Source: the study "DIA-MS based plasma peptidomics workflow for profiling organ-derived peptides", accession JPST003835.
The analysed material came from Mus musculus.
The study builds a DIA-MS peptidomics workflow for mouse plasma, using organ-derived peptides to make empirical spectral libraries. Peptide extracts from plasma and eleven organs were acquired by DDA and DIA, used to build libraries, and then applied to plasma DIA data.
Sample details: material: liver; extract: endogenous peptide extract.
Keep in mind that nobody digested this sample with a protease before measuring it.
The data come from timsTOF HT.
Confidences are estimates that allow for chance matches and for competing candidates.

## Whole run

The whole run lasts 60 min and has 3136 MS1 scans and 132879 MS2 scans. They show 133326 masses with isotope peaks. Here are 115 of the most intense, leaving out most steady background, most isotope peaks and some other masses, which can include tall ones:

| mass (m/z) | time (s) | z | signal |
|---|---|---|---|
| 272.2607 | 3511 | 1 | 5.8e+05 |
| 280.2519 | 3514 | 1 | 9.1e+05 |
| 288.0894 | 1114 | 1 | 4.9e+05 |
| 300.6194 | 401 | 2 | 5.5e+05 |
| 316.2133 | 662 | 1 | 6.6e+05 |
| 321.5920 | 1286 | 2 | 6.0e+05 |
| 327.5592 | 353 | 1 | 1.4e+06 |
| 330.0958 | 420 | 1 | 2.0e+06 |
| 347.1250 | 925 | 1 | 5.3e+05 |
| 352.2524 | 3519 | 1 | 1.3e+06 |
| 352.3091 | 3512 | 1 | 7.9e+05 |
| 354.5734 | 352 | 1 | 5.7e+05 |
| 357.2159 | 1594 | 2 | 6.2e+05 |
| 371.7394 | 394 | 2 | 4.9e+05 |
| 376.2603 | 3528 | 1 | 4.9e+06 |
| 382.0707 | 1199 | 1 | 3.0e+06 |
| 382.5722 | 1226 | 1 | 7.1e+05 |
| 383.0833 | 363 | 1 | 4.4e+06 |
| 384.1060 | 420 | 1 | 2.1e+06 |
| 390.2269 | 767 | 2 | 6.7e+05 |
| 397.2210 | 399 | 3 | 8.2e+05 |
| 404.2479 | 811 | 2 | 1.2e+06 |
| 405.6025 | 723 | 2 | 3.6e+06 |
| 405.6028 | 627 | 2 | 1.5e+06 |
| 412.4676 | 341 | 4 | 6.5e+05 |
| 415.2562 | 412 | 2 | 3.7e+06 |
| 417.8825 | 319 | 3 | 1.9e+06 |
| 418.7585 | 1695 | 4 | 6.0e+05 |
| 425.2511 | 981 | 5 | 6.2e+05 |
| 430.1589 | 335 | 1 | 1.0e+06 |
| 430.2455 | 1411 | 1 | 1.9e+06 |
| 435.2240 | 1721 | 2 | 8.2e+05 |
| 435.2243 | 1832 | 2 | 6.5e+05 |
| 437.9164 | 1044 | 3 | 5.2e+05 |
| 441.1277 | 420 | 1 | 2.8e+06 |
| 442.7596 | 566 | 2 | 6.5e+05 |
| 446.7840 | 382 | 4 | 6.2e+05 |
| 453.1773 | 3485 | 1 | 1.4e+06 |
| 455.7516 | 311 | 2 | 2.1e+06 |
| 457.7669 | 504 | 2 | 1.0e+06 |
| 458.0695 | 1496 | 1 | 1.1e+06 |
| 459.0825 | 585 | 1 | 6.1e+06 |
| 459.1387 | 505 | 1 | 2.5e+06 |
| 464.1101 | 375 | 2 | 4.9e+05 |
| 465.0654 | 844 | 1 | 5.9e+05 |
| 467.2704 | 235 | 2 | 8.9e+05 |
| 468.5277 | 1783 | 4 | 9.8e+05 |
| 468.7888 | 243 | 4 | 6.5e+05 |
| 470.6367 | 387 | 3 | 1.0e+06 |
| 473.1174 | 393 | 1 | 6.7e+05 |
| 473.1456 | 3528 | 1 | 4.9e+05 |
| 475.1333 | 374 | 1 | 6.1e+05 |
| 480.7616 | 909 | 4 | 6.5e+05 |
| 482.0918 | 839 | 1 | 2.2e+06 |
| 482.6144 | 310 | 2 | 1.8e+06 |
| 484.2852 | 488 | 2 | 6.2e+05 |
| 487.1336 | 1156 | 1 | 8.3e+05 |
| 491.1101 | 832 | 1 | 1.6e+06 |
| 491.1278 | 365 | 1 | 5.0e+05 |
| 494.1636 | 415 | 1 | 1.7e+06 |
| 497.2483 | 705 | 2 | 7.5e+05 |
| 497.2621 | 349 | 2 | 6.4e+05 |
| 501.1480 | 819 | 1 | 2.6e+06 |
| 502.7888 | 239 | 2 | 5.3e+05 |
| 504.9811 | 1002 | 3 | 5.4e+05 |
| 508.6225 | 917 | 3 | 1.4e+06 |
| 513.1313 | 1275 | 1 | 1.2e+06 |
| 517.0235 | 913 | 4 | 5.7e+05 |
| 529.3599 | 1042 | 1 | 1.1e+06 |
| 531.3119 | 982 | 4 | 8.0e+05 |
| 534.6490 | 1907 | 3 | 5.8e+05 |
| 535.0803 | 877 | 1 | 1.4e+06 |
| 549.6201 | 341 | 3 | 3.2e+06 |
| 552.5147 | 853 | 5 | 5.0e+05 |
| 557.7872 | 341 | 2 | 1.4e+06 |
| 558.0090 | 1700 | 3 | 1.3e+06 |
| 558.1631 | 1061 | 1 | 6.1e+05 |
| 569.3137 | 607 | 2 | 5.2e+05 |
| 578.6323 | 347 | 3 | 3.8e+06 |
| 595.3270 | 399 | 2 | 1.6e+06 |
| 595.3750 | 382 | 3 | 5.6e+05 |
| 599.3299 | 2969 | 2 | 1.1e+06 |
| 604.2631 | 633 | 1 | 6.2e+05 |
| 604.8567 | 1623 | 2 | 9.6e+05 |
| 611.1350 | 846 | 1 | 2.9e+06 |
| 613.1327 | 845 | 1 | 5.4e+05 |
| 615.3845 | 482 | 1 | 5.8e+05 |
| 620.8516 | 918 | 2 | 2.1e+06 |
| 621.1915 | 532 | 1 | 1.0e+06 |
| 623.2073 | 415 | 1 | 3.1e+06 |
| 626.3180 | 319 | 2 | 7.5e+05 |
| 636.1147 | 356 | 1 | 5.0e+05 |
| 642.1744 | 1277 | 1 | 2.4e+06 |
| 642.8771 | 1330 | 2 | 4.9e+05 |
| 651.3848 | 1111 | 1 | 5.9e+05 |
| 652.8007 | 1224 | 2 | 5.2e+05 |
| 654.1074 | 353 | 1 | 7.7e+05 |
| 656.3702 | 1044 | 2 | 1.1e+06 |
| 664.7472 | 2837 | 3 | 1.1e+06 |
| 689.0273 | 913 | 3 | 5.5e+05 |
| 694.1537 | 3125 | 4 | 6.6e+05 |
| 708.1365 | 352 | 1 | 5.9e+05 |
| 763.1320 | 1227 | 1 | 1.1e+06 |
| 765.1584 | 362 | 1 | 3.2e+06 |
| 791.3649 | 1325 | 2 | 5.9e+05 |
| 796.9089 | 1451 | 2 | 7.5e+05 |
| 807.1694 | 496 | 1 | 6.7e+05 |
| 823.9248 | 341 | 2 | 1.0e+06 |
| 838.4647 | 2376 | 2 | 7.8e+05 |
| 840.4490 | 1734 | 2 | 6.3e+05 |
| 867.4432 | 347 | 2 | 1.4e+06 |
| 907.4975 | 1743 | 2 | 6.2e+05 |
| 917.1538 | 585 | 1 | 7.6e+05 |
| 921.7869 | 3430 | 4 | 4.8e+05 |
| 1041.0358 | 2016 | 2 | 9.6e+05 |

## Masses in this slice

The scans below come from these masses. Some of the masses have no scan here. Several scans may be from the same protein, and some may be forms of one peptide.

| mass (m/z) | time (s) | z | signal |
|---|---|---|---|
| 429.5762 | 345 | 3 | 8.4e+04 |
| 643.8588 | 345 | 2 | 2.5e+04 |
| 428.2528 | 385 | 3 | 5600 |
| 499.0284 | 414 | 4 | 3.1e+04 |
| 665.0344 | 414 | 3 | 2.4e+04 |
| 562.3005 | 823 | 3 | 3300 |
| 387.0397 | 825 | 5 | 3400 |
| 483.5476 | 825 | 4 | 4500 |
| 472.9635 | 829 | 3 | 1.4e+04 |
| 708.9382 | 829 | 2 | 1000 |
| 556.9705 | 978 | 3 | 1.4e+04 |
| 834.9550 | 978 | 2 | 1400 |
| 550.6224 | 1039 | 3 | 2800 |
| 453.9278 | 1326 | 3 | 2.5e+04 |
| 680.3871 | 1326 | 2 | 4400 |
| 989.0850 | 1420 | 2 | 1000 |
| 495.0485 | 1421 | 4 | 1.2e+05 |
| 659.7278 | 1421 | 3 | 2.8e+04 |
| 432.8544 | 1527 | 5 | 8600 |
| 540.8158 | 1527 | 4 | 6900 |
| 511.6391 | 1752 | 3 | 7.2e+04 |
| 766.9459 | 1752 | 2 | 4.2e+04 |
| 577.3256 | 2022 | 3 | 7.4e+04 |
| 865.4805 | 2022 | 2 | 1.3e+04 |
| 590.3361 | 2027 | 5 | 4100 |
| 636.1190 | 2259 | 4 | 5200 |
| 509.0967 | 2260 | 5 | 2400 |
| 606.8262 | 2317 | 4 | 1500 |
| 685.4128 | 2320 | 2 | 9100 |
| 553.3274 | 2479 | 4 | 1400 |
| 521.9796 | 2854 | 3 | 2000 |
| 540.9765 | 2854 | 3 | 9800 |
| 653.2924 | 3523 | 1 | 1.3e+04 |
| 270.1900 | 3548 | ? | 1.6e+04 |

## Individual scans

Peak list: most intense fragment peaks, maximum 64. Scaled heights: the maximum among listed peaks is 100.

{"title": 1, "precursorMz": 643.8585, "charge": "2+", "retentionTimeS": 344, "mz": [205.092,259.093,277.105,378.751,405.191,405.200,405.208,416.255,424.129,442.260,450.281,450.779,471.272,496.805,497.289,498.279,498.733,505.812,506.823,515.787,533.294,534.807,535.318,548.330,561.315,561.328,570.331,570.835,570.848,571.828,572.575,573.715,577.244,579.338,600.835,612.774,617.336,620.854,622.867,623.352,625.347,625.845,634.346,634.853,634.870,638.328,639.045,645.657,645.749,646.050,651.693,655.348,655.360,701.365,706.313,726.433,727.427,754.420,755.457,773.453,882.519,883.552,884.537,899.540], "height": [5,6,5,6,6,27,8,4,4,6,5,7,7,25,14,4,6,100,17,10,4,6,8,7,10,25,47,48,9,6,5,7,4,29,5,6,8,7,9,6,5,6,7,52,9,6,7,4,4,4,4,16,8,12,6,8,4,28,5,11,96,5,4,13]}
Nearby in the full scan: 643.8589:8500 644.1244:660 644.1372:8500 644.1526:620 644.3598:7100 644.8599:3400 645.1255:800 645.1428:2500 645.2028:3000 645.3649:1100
Peptide call: ASVRGPSVKKEE
Est. probability: 99%
Next best: none
Source protein: B-cell receptor-associated protein 31 (Bcap31, Q61335)
Annotation:
* 259.093 = y(2)-H2O
* 277.105 = y(2)
* 405.200 = y(3)
* 471.272 = b(5)
* 496.805 = b(10)-H2O^2
* 497.289 = b(10)-NH3^2
* 505.812 = b(10)^2
* 533.294 = y(4)
* 561.328 = b(11)-H2O^2
* 570.331 = b(11)^2
* 570.835 = b(11)^2 iso1
* 634.853 = p-H2O^2
* 638.328 = b(7)-NH3
* 655.348 = b(7)
* 726.433 = a(8)
* 754.420 = b(8)
* 882.519 = b(9)

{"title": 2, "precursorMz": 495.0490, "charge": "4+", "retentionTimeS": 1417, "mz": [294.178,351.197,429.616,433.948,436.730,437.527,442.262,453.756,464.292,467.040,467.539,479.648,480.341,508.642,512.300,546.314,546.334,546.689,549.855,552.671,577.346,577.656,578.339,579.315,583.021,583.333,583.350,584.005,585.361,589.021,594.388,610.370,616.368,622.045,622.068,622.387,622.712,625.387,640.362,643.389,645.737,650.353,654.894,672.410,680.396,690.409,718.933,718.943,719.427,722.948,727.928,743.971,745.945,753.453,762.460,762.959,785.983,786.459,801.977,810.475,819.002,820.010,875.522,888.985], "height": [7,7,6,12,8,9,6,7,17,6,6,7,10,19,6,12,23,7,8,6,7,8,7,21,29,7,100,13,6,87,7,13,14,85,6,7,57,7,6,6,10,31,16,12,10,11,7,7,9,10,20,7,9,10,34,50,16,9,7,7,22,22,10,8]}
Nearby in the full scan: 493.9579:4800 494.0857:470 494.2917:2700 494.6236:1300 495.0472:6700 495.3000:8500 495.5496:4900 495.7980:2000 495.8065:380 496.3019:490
Peptide call: [Acetyl]-AVQISKKRKFVADGIFK
Est. probability: 99%
Next best: none
Source protein: Small ribosomal subunit protein uS3 (Rps3, P62908)
Annotation:
* 464.292 = y(4)
* 508.642 = y(13)^3
* 546.334 = y(14)^3
* 579.315 = y(5)
* 589.021 = y(15)^3
* 622.045 = y(16)^3
* 650.353 = y(6)
* 654.894 = y(11)^2
* 718.943 = y(12)^2
* 753.453 = y(13)-H2O^2
* 762.460 = y(13)^2
* 762.959 = y(13)^2 iso1
* 819.002 = y(14)^2

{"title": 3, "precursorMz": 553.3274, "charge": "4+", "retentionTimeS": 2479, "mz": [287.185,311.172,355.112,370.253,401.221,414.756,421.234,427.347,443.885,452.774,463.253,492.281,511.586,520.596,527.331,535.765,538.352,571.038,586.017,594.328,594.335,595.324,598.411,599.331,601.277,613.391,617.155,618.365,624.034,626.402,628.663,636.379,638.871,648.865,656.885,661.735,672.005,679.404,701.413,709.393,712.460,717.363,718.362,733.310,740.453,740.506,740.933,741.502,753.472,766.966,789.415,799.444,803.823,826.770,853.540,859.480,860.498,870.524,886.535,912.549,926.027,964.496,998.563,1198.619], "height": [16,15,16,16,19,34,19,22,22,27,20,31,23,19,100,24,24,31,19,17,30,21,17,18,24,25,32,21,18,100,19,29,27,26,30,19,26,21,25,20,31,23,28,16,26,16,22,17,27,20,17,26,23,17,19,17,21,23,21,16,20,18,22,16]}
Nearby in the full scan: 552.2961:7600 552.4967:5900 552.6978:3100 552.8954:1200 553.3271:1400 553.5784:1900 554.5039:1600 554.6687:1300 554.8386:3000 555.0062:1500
Peptide call: GRTVIVLGGGISGLAASYHLIR
Est. probability: 90%
Next best: none
Source protein: Protoporphyrinogen oxidase (Ppox, P51175)
Annotation:
* 287.185 = a(3)
* 370.253 = b(7)^2
* 421.234 = y(7)-H2O^2
* 527.331 = b(5)
* 538.352 = y(4)
* 594.328 = y(11)^2
* 626.402 = b(6)
* 679.404 = b(21)^3
* 701.413 = y(5)
* 853.540 = b(9)
* 859.480 = y(7)

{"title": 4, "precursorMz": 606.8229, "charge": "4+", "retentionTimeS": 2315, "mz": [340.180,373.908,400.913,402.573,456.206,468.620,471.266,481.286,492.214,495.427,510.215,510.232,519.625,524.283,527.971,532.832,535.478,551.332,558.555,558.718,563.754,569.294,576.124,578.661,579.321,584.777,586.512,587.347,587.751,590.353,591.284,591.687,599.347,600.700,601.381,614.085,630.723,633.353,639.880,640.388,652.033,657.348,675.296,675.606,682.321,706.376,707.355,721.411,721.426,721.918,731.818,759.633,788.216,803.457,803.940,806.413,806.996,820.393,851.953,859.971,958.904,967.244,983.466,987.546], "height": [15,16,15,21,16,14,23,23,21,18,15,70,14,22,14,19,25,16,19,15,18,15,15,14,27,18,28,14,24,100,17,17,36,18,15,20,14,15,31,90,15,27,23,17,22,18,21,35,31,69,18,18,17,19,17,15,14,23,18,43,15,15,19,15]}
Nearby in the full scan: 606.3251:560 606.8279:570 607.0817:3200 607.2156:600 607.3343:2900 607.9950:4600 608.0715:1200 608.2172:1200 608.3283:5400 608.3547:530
Peptide call: IHSGDPVNYYVDTAVRHVLLR
Est. probability: 90%
Next best: none
Source protein: Small ribosomal subunit protein uS3 (Rps3, P62908)
Annotation:
* 481.286 = y(12)^3
* 492.214 = b(5)-H2O
* 510.232 = b(5)
* 532.832 = y(9)^2
* 590.353 = y(10)^2
* 639.880 = y(11)^2
* 721.411 = y(12)^2
* 820.393 = b(8)
* 859.971 = y(14)^2
* 983.466 = b(9)

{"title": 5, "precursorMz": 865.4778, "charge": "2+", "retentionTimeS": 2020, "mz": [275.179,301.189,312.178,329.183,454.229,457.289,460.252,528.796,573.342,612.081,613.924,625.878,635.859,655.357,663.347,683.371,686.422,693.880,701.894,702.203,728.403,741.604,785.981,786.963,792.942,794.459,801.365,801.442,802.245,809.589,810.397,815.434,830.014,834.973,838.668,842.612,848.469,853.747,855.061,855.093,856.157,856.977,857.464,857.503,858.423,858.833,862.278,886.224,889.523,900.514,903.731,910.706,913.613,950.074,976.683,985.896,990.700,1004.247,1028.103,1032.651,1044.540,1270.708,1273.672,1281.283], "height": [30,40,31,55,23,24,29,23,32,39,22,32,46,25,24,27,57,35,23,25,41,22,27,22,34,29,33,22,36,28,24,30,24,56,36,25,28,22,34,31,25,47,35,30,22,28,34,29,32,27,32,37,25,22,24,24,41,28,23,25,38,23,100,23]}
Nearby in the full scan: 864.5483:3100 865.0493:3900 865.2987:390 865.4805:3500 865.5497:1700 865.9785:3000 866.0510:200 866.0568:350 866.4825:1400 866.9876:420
Peptide call: GASLKPEFVDIINAKQ
Est. probability: 99%
Next best: none
Source protein: Triosephosphate isomerase (Tpi1, P17751)
Annotation:
* 301.189 = a(4)
* 329.183 = b(4)
* 460.252 = y(4)
* 573.342 = y(5)
* 635.859 = b(12)^2
* 683.371 = b(7)
* 686.422 = y(6)
* 728.403 = b(14)^2
* 792.942 = y(14)-NH3^2
* 801.442 = y(7)
* 856.977 = p-NH3^2
* 900.514 = y(8)
* 1044.540 = b(10)
* 1270.708 = b(12)
* 1273.672 = y(11)

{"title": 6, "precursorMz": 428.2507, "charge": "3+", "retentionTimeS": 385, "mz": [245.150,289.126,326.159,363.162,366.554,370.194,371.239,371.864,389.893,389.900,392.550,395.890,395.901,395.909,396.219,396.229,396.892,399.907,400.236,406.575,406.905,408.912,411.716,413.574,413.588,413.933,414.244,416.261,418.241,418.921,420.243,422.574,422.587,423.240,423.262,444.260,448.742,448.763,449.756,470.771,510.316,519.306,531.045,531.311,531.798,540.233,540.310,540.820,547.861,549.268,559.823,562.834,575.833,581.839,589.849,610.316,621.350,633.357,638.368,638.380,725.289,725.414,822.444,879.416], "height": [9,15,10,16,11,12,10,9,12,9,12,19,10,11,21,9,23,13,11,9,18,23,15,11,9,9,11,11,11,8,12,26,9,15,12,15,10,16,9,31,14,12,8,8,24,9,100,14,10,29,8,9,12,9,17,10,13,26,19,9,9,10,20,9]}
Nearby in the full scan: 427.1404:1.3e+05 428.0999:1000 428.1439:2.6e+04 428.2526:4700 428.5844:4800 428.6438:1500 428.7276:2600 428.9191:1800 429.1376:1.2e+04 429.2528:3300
Peptide call: RSGVSPRVTPRA
Est. probability: 40%
Next best: none of these (60%)
Source protein: Proline rich 36 (Prr36, E9PV26), if the peptide is right
Annotation:
* 400.236 = b(4)
* 420.243 = b(8)^2
* 422.574 = p-NH3^3
* 444.260 = y(4)
* 470.771 = b(9)^2
* 519.306 = b(10)^2
* 822.444 = b(8)-NH3

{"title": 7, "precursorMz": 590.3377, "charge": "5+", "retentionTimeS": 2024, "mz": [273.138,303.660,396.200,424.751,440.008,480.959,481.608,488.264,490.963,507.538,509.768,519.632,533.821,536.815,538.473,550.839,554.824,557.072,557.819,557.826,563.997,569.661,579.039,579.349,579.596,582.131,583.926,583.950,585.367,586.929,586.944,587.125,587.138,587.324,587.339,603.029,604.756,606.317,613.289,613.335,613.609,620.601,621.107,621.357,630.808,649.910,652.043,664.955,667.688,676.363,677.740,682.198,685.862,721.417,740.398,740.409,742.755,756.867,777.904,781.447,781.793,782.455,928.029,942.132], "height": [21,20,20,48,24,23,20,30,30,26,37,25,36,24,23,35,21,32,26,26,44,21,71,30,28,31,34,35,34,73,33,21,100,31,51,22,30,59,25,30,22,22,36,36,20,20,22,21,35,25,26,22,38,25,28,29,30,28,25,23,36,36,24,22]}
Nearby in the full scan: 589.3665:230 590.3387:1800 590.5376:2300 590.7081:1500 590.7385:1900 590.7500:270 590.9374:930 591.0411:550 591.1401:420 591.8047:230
Peptide call: [Acetyl]-ATRRALHFVFKVKNRFQTVHFFR
Est. probability: 60%
Next best: none of these (40%)
Source protein: Glyoxalase domain-containing protein 4 (Glod4, Q9CPV4), if the peptide is right
Annotation:
* 303.660 = y(4)^2
* 424.751 = b(7)^2
* 569.661 = y(13)^3
* 586.929 = p-NH3^5
* 587.125 = p-NH3^5 iso1
* 587.324 = p-NH3^5 iso2
* 606.317 = y(4)
* 621.357 = b(10)^2
* 676.363 = y(10)^2
* 740.398 = y(11)^2
* 781.447 = b(19)^3

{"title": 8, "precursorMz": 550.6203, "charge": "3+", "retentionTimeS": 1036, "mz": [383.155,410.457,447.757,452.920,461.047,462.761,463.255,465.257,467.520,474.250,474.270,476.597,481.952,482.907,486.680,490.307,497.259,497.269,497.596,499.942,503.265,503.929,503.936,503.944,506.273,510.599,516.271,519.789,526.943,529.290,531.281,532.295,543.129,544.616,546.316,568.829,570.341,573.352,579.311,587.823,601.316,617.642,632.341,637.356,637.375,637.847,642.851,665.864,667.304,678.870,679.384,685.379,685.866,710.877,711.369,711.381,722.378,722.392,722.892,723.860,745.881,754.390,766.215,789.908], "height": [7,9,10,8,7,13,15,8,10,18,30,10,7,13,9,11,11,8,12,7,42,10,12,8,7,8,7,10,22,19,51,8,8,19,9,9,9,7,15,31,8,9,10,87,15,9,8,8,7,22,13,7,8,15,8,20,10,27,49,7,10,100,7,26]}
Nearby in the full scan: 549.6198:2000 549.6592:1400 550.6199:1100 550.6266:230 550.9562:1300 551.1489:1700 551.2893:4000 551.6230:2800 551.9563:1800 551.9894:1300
Peptide call: AASM[Oxidation]VLDYTTRRIH
Est. probability: 90%
Next best: none
Source protein: Bifunctional UDP-N-acetylglucosamine 2-epimerase/N-acetylmannosamine kinase (Gne, Q91WG8)
Annotation:
* 465.257 = y(7)-NH3^2
* 474.250 = y(11)^3
* 503.265 = y(12)^3
* 526.943 = y(13)^3
* 529.290 = p-CH4SO^3
* 531.281 = y(8)^2
* 544.616 = p-H2O^3
* 579.311 = y(9)-NH3^2
* 587.823 = y(9)^2
* 637.356 = y(10)^2
* 710.877 = y(11)^2
* 711.381 = y(11)^2 iso1
* 722.392 = y(12)-CH4SO^2
* 745.881 = y(12)-NH3^2
* 754.390 = y(12)^2
* 789.908 = y(13)^2

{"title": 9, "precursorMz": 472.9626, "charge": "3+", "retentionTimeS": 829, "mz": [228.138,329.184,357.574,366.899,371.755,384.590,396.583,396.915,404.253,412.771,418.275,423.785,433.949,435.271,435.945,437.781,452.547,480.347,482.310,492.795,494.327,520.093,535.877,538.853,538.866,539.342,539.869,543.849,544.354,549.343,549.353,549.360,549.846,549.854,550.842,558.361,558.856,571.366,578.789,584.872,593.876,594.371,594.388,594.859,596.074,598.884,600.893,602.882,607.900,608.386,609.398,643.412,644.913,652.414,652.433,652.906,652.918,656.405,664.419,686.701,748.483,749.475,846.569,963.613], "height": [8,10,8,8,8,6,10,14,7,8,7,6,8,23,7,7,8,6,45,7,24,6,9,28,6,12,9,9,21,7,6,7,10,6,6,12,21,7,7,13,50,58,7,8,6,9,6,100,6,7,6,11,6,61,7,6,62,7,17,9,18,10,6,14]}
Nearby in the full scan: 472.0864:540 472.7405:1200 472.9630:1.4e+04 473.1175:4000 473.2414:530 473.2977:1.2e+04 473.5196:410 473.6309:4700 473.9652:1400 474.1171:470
Peptide call: [Acetyl]-AVQISKKRKFVA
Est. probability: 99%
Next best: none
Source protein: Small ribosomal subunit protein uS3 (Rps3, P62908)
Annotation:
* 329.184 = int(QIS)
* 482.310 = y(8)^2
* 538.853 = y(9)^2
* 593.876 = y(10)-H2O^2
* 594.371 = y(10)-NH3^2
* 602.882 = y(10)^2
* 643.412 = y(11)-H2O^2
* 652.414 = y(11)^2
* 652.918 = y(11)^2 iso1
* 664.419 = b(11)^2
* 748.483 = y(6)
* 963.613 = y(8)

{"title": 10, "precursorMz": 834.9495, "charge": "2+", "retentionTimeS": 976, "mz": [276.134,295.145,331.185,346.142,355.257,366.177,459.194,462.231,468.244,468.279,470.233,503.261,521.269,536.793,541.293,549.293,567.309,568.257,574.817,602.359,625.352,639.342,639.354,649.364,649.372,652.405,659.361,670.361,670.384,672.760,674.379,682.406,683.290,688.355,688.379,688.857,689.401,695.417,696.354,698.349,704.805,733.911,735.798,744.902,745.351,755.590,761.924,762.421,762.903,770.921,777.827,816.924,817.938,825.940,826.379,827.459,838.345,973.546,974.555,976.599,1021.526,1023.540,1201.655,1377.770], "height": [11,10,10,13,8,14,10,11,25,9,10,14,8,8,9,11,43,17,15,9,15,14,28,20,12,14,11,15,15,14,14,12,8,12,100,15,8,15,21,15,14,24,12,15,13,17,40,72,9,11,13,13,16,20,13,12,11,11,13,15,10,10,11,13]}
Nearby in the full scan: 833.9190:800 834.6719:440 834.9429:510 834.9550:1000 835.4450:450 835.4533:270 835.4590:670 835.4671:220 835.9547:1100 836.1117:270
Peptide call: AMKHVEPQVKQVFQ
Est. probability: 99%
Next best: none
Source protein: Mitochondrial import inner membrane translocase subunit TIM14 (Dnajc19, Q9CQV7)
Annotation:
* 276.134 = y(2)-H2O
* 331.185 = b(3)
* 366.177 = int(HVE)
* 468.244 = b(4)
* 503.261 = y(4)-H2O
* 521.269 = y(4)
* 549.293 = b(5)-H2O
* 567.309 = b(5)
* 574.817 = b(10)^2
* 649.364 = y(5)
* 688.379 = b(12)^2
* 696.354 = b(6)
* 733.911 = y(12)^2
* 761.924 = b(13)^2
* 762.421 = b(13)^2 iso1
* 825.940 = p-H2O^2
* 973.546 = y(8)
* 974.555 = y(8) iso1
* 1201.655 = y(10)

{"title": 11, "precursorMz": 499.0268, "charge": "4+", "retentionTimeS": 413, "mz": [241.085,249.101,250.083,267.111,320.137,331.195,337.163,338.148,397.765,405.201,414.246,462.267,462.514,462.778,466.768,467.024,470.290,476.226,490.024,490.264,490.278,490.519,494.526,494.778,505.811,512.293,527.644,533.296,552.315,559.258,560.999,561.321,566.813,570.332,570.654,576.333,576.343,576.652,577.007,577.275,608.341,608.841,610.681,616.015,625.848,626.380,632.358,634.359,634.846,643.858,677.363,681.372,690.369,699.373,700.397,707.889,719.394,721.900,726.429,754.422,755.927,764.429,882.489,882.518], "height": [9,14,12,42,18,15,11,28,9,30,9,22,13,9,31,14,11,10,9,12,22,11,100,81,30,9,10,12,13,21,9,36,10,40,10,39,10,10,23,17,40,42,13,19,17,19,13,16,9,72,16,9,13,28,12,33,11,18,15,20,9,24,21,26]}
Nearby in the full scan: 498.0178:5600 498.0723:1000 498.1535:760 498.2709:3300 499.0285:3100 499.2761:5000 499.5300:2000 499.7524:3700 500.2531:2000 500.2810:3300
Peptide call: EHAKLQASVRGPSVKKEE
Est. probability: 99%
Next best: none
Source protein: B-cell receptor-associated protein 31 (Bcap31, Q61335)
Annotation:
* 249.101 = b(2)-H2O
* 267.111 = b(2)
* 320.137 = b(3)-H2O
* 338.148 = b(3)
* 405.201 = y(3)
* 414.246 = int(ASVR)
* 466.768 = y(17)^4
* 494.526 = p-H2O^4
* 494.778 = p-NH3^4
* 533.296 = y(4)
* 561.321 = b(5)-H2O
* 576.333 = y(16)^3
* 608.341 = y(11)^2
* 608.841 = y(11)^2 iso1
* 616.015 = b(17)^3
* 632.358 = y(5)
* 634.846 = y(12)-H2O^2
* 643.858 = y(12)^2
* 681.372 = b(13)^2
* 690.369 = b(6)-NH3
* 699.373 = y(13)-NH3^2
* 707.889 = y(13)^2
* 719.394 = y(6)
* 721.900 = b(14)-H2O^2
* 755.927 = y(14)-NH3^2
* 764.429 = y(14)^2

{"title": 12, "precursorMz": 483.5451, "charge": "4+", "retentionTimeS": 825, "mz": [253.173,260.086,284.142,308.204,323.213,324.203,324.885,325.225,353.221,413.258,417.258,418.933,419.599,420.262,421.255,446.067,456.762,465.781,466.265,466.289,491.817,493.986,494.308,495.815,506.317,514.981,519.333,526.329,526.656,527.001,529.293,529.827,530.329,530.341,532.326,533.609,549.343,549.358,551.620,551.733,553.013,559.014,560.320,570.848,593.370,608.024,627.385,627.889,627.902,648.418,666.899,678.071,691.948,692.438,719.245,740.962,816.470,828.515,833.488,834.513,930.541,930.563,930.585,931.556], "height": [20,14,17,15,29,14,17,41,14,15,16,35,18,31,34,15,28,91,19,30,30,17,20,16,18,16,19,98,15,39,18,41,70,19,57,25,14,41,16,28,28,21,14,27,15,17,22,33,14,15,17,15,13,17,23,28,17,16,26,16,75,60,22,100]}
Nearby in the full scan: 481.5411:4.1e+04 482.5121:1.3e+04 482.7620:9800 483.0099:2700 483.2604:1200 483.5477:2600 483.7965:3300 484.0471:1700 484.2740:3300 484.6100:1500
Peptide call: [Acetyl]-SKPPPKPVKPGQVKVFR
Est. probability: 98%
Next best: none
Source protein: Osteoclast-stimulating factor 1 (Ostf1, Q62422)
Annotation:
* 325.225 = int(KPV)
* 417.258 = y(7)^2
* 418.933 = y(11)^3
* 420.262 = int(KPPP)
* 421.255 = y(3)
* 465.781 = y(8)^2
* 493.986 = y(13)^3
* 519.333 = int(PPKPV)
* 526.329 = y(14)^3
* 529.827 = y(9)^2
* 532.326 = y(4)-NH3
* 549.343 = y(4)
* 570.848 = y(10)-NH3^2
* 627.889 = y(11)^2
* 648.418 = y(5)
* 691.948 = y(12)^2
* 816.470 = y(7)-NH3
* 833.488 = y(7)
* 930.541 = y(8)

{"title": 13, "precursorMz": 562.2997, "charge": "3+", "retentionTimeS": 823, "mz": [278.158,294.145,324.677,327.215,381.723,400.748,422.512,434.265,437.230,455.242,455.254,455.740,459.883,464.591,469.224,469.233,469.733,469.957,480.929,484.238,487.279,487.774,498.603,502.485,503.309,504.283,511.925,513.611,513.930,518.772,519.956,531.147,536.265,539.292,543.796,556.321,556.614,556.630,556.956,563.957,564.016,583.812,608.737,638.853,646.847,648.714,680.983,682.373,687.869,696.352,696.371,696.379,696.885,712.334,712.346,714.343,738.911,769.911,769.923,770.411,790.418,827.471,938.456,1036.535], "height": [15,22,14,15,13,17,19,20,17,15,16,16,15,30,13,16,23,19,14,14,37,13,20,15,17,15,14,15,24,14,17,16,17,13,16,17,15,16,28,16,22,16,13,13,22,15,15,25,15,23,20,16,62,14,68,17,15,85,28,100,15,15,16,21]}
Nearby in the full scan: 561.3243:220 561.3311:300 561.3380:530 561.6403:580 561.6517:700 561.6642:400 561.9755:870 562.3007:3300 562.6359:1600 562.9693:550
Against scan 10, this peptide measures about 15.99 Da heavier. Shifted by that mass, divided by the ion's charge: that scan's b(4) to 484.238, b(6) to 712.346, b(12)^2 to 696.379, b(13)^2 to 769.911.
Peptide call: AM[Oxidation]KHVEPQVKQVFQ
Est. probability: 99%
Next best: none
Source protein: Mitochondrial import inner membrane translocase subunit TIM14 (Dnajc19, Q9CQV7)
Annotation:
* 294.145 = y(2)
* 469.233 = b(8)^2
* 484.238 = b(4)
* 487.279 = y(8)^2
* 518.772 = b(9)^2
* 556.630 = p-NH3^3
* 646.847 = b(11)^2
* 687.869 = b(12)-NH3^2
* 696.379 = b(12)^2
* 712.346 = b(6)
* 769.911 = b(13)^2
* 770.411 = b(13)^2 iso1
* 1036.535 = b(9)

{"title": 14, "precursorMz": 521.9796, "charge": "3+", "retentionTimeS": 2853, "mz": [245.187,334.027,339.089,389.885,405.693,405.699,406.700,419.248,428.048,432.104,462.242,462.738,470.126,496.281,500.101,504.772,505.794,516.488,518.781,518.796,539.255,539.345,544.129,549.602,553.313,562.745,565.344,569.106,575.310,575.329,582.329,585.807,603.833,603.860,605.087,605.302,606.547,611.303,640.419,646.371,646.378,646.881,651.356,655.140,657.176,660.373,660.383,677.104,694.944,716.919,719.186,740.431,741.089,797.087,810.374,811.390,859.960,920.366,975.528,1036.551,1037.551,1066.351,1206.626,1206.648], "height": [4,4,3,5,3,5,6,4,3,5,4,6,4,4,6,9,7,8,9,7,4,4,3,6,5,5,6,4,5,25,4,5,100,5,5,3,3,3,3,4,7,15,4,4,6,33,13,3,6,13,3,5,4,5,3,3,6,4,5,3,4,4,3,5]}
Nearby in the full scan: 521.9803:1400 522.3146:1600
Peptide call: AEQTHRSILLGLLL
Est. probability: 99%
Next best: none
Source protein: Protoporphyrinogen oxidase (Ppox, P51175)
Annotation:
* 245.187 = y(2)
* 405.699 = b(7)^2
* 462.242 = b(8)^2
* 518.781 = b(9)^2
* 575.329 = b(10)^2
* 603.833 = b(11)^2
* 660.373 = b(12)^2
* 716.919 = b(13)^2
* 810.374 = b(7)
* 1036.551 = b(9)
* 1206.648 = b(11)

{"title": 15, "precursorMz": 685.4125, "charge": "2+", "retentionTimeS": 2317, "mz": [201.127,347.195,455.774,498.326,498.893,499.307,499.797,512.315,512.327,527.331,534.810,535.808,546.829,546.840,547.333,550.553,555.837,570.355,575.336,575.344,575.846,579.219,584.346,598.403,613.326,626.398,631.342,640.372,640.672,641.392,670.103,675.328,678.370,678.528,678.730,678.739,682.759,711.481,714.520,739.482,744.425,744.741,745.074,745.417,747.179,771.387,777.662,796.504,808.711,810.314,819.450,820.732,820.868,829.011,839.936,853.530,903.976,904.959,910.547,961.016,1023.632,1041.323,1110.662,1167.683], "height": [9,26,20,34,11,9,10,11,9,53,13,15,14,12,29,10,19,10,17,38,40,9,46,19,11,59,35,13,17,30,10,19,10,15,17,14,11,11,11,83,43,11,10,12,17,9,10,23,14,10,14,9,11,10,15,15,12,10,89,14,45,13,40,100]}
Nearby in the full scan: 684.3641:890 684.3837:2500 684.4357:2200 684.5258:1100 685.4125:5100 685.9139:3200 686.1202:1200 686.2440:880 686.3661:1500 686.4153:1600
Against scan 3, the neutral mass is about 840.47 Da lighter. Shared peaks include that scan's b(5), b(6) and b(9).
Peptide call: GRTVIVLGGGISGLA
Est. probability: 99%
Next best: none
Source protein: Protoporphyrinogen oxidase (Ppox, P51175)
Annotation:
* 347.195 = y(4)
* 455.774 = b(10)^2
* 512.315 = b(11)^2
* 527.331 = b(5)
* 546.829 = b(12)-H2O^2
* 555.837 = b(12)^2
* 575.344 = b(13)-H2O^2
* 575.846 = b(13)-H2O^2 iso1
* 584.346 = b(13)^2
* 598.403 = a(6)
* 613.326 = y(8)-H2O
* 626.398 = b(6)
* 631.342 = y(8)
* 739.482 = b(7)
* 744.425 = y(9)
* 796.504 = b(8)
* 853.530 = b(9)
* 910.547 = b(10)
* 1023.632 = b(11)
* 1110.662 = b(12)
* 1167.683 = b(13)

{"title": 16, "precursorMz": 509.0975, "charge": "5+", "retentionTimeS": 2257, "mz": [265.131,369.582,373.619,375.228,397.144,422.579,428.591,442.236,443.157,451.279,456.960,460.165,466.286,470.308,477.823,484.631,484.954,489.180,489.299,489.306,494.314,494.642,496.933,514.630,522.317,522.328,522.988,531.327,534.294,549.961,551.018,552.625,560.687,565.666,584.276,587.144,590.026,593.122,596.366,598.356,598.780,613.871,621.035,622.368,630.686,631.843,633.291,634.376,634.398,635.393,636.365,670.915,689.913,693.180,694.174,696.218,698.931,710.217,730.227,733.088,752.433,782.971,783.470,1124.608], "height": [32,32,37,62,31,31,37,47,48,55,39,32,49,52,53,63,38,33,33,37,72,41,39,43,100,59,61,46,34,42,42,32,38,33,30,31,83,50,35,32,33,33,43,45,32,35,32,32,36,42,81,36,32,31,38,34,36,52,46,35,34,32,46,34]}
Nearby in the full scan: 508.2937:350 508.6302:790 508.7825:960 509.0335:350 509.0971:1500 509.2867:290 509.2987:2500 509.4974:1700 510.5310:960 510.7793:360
Peptide call: ETRKRKGLKEGIPALDNFLDKL
Est. probability: 90%
Next best: none
Source protein: Elongation factor 2 (Eef2, P58252)
Annotation:
* 375.228 = y(3)
* 428.591 = b(11)^3
* 466.286 = b(12)^3
* 522.317 = b(14)^3
* 598.356 = b(16)^3
* 613.871 = b(10)^2
* 636.365 = b(17)^3
* 689.913 = b(12)-H2O^2
* 698.931 = b(12)^2
* 782.971 = b(14)^2
* 783.470 = b(14)^2 iso1

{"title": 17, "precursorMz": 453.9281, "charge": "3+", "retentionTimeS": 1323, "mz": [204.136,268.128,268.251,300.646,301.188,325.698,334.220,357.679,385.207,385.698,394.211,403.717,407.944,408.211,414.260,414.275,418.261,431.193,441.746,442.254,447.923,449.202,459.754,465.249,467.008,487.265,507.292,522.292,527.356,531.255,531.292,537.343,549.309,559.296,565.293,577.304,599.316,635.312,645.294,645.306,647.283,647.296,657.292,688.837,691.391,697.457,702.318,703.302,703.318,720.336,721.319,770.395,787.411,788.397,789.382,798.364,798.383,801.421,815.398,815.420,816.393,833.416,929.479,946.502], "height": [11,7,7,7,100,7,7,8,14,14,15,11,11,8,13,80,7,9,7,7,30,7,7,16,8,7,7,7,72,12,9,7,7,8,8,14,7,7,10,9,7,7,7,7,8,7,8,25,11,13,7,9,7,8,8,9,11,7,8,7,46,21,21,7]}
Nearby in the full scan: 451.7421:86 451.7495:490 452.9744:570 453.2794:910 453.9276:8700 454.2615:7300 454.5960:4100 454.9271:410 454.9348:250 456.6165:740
Peptide call: QQKYDGIILPGK
Est. probability: 99%
Next best: none
Source protein: Large ribosomal subunit protein uL5 (Rpl11, Q9CXW4)
Annotation:
* 204.136 = y(2)
* 301.188 = y(3)
* 408.211 = b(7)-H2O^2
* 414.275 = y(4)
* 447.923 = p-H2O^3
* 449.202 = int(YDGI)
* 465.249 = b(8)-NH3^2
* 527.356 = y(5)
* 531.255 = b(4)-NH3
* 645.294 = b(5)-H2O
* 697.457 = y(7)
* 702.318 = b(6)-H2O
* 703.302 = b(6)-NH3
* 720.336 = b(6)
* 815.398 = b(7)-H2O
* 816.393 = b(7)-NH3
* 833.416 = b(7)
* 929.479 = b(8)-NH3
* 946.502 = b(8)

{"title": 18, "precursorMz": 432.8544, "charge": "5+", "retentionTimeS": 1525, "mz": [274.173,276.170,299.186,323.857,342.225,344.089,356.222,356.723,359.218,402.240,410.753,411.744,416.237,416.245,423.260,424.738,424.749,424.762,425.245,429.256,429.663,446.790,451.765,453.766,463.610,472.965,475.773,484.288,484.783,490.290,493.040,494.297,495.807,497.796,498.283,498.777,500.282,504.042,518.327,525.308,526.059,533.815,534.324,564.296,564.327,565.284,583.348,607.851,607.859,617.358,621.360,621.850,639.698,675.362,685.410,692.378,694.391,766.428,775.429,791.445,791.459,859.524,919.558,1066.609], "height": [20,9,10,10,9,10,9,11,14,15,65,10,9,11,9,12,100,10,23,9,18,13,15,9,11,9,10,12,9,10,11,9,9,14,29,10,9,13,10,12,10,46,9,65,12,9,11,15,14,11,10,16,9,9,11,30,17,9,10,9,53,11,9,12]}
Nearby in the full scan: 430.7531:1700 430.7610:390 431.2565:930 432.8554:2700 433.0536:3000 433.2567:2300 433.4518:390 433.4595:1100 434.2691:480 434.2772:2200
Peptide call: [Acetyl]-ATRRALHFVFKVKNRFQ
Est. probability: 99%
Next best: none
Source protein: Glyoxalase domain-containing protein 4 (Glod4, Q9CPV4)
Annotation:
* 276.170 = int(FK)
* 356.222 = b(6)^2
* 416.237 = b(7)-NH3^2
* 424.749 = b(7)^2
* 429.256 = p-H2O^5
* 451.765 = y(7)-NH3^2
* 490.290 = b(12)^3
* 498.283 = b(8)^2
* 525.308 = y(8)-NH3^2
* 533.815 = y(8)^2
* 564.296 = y(4)
* 583.348 = y(9)^2
* 621.360 = b(10)^2
* 675.362 = y(5)-NH3
* 685.410 = b(11)^2
* 692.378 = y(5)
* 694.391 = b(6)-NH3
* 791.459 = y(6)
* 919.558 = y(7)
* 1066.609 = y(8)

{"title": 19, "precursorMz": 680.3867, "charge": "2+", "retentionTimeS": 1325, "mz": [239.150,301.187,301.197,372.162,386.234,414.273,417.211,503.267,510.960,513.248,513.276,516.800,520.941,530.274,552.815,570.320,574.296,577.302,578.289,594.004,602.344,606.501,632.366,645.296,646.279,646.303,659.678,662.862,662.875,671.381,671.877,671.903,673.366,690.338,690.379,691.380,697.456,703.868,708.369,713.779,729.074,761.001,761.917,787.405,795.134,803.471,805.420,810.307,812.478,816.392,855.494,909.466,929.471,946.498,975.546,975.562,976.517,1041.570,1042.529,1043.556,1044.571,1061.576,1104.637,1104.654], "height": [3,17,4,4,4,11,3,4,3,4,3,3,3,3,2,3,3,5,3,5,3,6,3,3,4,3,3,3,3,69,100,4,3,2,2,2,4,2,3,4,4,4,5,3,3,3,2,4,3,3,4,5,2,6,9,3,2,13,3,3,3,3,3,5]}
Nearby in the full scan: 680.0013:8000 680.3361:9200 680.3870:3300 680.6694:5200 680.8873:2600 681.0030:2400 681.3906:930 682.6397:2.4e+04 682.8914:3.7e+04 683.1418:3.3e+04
Same neutral mass as scan 17, in a different charge state and at about the same time. The peaks in common include that scan's b(8), y(3), y(4) and y(7).
Peptide call: QQKYDGIILPGK
Est. probability: 99%
Next best: none
Source protein: Large ribosomal subunit protein uL5 (Rpl11, Q9CXW4)
Annotation:
* 301.187 = y(3)
* 414.273 = y(4)
* 417.211 = b(7)^2
* 530.274 = b(4)-H2O
* 645.296 = b(5)-H2O
* 646.279 = b(5)-NH3
* 671.381 = p-H2O^2
* 671.877 = p-NH3^2
* 697.456 = y(7)
* 812.478 = y(8)
* 816.392 = b(7)-NH3
* 929.471 = b(8)-NH3
* 946.498 = b(8)
* 975.546 = y(9)
* 1041.570 = b(9)-H2O

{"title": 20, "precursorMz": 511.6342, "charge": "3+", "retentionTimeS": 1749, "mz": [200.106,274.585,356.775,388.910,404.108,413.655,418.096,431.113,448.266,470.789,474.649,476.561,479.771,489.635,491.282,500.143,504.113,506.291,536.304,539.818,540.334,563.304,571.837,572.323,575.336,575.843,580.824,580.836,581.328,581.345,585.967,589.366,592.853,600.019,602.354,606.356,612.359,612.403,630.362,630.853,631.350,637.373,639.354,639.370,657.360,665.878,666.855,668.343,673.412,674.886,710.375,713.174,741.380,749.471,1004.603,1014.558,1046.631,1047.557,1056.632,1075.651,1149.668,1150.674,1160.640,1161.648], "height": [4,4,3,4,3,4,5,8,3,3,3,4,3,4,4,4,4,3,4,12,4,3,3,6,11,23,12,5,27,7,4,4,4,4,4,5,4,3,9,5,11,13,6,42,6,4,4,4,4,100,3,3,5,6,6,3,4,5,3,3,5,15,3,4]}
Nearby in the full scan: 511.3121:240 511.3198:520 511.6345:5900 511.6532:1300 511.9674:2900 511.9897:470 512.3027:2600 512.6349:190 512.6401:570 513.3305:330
Peptide call: AIAQAESLRYKLLG
Est. probability: 90%
Next best: none
Source protein: Small ribosomal subunit protein uS3 (Rps3, P62908)
Annotation:
* 448.266 = int(RYK)
* 539.818 = y(9)^2
* 575.336 = y(10)^2
* 630.362 = y(11)-H2O^2
* 630.853 = y(11)-NH3^2
* 639.370 = y(11)^2
* 665.878 = y(12)-H2O^2
* 674.886 = y(12)^2
* 749.471 = y(6)
* 1149.668 = y(10)

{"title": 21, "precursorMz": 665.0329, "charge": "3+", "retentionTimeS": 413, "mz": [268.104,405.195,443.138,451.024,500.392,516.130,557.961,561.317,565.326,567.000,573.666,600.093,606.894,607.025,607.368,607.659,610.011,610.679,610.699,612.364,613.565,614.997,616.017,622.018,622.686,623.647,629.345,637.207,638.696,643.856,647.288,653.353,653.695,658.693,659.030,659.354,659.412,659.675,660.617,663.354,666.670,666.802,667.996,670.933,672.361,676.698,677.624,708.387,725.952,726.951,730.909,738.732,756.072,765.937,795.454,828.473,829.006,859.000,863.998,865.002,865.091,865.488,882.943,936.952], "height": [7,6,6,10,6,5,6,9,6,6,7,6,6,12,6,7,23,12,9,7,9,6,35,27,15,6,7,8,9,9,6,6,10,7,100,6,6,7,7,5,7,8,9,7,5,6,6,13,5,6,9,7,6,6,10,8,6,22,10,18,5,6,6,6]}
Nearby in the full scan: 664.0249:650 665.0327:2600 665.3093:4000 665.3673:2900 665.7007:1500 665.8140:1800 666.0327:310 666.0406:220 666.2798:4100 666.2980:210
Peptide call: EHAKLQASVRGPSVKKEE
Est. probability: 90%
Next best: none
Source protein: B-cell receptor-associated protein 31 (Bcap31, Q61335)
Annotation:
* 405.195 = y(3)
* 561.317 = b(5)-H2O
* 622.018 = y(17)^3
* 629.345 = b(12)-NH3^2
* 643.856 = y(12)^2
* 659.030 = p-H2O^3
* 659.354 = p-NH3^3
* 672.361 = b(13)-H2O^2
* 730.909 = b(14)^2
* 828.473 = y(15)^2
* 859.000 = b(16)^2
* 863.998 = y(16)^2

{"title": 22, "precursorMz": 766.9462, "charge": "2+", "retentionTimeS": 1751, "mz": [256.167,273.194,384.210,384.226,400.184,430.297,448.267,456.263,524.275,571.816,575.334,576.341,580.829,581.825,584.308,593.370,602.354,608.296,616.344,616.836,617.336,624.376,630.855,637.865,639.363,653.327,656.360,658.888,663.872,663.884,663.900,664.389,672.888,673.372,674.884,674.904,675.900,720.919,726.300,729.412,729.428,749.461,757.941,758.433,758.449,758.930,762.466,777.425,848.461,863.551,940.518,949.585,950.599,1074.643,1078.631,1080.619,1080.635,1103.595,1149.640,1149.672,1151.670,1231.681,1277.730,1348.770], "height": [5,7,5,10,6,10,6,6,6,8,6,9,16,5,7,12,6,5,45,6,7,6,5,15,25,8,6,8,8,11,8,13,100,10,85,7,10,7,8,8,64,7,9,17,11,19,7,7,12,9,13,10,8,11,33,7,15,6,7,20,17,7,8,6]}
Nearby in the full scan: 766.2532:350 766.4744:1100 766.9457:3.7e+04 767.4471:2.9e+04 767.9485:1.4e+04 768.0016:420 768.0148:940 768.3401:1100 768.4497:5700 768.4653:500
The same neutral mass as scan 20, in a different charge state and at about the same time. Recurring here: scan 20's y(6), y(10), y(10)^2, y(11)^2 and y(12)^2.
Peptide call: AIAQAESLRYKLLG
Est. probability: 99%
Next best: none
Source protein: Small ribosomal subunit protein uS3 (Rps3, P62908)
Annotation:
* 256.167 = b(3)
* 384.226 = b(4)
* 400.184 = int(AQAE)
* 430.297 = y(4)
* 448.267 = int(RYK)
* 575.334 = y(10)^2
* 576.341 = y(5)-NH3
* 584.308 = b(6)
* 593.370 = y(5)
* 616.344 = b(11)^2
* 630.855 = y(11)-NH3^2
* 639.363 = y(11)^2
* 653.327 = b(7)-H2O
* 663.884 = b(12)-H2O^2
* 664.389 = b(12)-H2O^2 iso1
* 672.888 = b(12)^2
* 674.884 = y(12)^2
* 720.919 = b(13)-NH3^2
* 729.428 = b(13)^2
* 749.461 = y(6)
* 757.941 = p-H2O^2
* 758.433 = p-NH3^2
* 758.449 = p-H2O^2 iso1
* 758.930 = p-NH3^2 iso1
* 940.518 = b(9)
* 949.585 = y(8)
* 1078.631 = y(9)
* 1103.595 = b(10)
* 1149.672 = y(10)
* 1231.681 = b(11)
* 1277.730 = y(11)
* 1348.770 = y(12)

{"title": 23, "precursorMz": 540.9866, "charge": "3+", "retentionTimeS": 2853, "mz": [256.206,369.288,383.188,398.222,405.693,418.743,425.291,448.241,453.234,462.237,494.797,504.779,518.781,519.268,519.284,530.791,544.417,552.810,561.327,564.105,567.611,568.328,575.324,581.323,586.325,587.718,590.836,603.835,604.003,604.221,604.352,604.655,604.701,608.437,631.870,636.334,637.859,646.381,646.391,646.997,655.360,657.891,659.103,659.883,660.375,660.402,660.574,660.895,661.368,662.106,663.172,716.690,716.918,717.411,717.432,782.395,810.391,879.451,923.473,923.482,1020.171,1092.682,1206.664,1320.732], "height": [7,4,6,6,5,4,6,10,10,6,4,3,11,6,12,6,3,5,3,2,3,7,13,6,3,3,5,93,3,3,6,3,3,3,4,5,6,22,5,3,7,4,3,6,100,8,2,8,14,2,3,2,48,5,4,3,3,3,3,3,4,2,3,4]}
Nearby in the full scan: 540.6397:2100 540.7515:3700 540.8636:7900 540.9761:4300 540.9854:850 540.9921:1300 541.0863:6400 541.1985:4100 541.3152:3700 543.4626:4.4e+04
Compared with scan 14, this peptide measures about 57.02 Da heavier. The peaks in common include scan 14's b(7)^2, b(8)^2, b(9)^2, b(10)^2, b(11), b(11)^2, b(12)^2 and b(13)^2.
Peptide call: AEQTHRSILLGLLLG
Est. probability: 99%
Next best: none
Source protein: Protoporphyrinogen oxidase (Ppox, P51175)
Annotation:
* 405.693 = b(7)^2
* 453.234 = b(8)-H2O^2
* 462.237 = b(8)^2
* 518.781 = b(9)^2
* 519.284 = b(9)^2 iso1
* 575.324 = b(10)^2
* 603.835 = b(11)^2
* 660.375 = b(12)^2
* 716.918 = b(13)^2
* 782.395 = a(7)
* 810.391 = b(7)
* 923.473 = b(8)
* 1206.664 = b(11)

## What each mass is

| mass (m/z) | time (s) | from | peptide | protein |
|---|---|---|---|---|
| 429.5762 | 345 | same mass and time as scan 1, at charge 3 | ASVRGPSVKKEE | Bcap31 |
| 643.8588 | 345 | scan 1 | ASVRGPSVKKEE | Bcap31 |
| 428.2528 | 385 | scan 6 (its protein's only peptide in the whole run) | RSGVSPRVTPRA (only a guess) | Prr36, if the peptide is right (rests on one peptide) |
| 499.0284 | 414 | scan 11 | EHAKLQASVRGPSVKKEE | Bcap31 |
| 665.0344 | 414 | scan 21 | EHAKLQASVRGPSVKKEE | Bcap31 |
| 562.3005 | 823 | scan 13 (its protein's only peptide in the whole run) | AM[Oxidation]KHVEPQVKQVFQ | Dnajc19 (rests on one peptide) |
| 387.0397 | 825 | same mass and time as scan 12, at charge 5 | [Acetyl]-SKPPPKPVKPGQVKVFR | Ostf1 |
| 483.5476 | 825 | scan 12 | [Acetyl]-SKPPPKPVKPGQVKVFR | Ostf1 |
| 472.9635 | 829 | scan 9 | [Acetyl]-AVQISKKRKFVA | Rps3 |
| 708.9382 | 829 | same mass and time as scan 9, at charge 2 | [Acetyl]-AVQISKKRKFVA | Rps3 |
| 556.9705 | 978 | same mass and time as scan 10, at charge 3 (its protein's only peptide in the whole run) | AMKHVEPQVKQVFQ | Dnajc19 (rests on one peptide) |
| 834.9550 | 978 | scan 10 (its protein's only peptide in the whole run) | AMKHVEPQVKQVFQ | Dnajc19 (rests on one peptide) |
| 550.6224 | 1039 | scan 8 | AASM[Oxidation]VLDYTTRRIH | Gne |
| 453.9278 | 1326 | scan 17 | QQKYDGIILPGK | Rpl11 |
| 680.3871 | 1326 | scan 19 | QQKYDGIILPGK | Rpl11 |
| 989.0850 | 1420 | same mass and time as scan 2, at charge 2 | [Acetyl]-AVQISKKRKFVADGIFK | Rps3 |
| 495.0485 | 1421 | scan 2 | [Acetyl]-AVQISKKRKFVADGIFK | Rps3 |
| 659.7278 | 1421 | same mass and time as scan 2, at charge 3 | [Acetyl]-AVQISKKRKFVADGIFK | Rps3 |
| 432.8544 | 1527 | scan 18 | [Acetyl]-ATRRALHFVFKVKNRFQ | Glod4 |
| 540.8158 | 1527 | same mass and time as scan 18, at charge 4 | [Acetyl]-ATRRALHFVFKVKNRFQ | Glod4 |
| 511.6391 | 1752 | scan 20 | AIAQAESLRYKLLG | Rps3 |
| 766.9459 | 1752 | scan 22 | AIAQAESLRYKLLG | Rps3 |
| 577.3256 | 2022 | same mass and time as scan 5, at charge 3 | GASLKPEFVDIINAKQ | Tpi1 |
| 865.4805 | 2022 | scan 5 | GASLKPEFVDIINAKQ | Tpi1 |
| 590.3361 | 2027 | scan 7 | [Acetyl]-ATRRALHFVFKVKNRFQTVHFFR (uncertain) | Glod4, if the peptide is right |
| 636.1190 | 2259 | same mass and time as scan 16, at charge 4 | ETRKRKGLKEGIPALDNFLDKL | Eef2 |
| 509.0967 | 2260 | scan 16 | ETRKRKGLKEGIPALDNFLDKL | Eef2 |
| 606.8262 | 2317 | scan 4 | IHSGDPVNYYVDTAVRHVLLR | Rps3 |
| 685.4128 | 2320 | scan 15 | GRTVIVLGGGISGLA | Ppox |
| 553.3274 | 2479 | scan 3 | GRTVIVLGGGISGLAASYHLIR | Ppox |
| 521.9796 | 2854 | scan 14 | AEQTHRSILLGLLL | Ppox |
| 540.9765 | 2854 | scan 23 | AEQTHRSILLGLLLG | Ppox |
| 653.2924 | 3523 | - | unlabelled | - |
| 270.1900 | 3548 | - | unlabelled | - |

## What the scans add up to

- Scans 1, 11 and 21: 2 peptides of B-cell receptor-associated protein 31 (Bcap31, Q61335). These scans cover residues 228-245 of its 245 residues.
- Scans 2, 4, 9, 20 and 22: 4 peptides of Small ribosomal subunit protein uS3 (Rps3, P62908). These scans cover residues 2-18, 98-111 and 158-178 of its 243 residues.
- Scans 3, 14, 15 and 23: 4 peptides of Protoporphyrinogen oxidase (Ppox, P51175). These scans cover residues 2-23 and 190-204 of its 477 residues.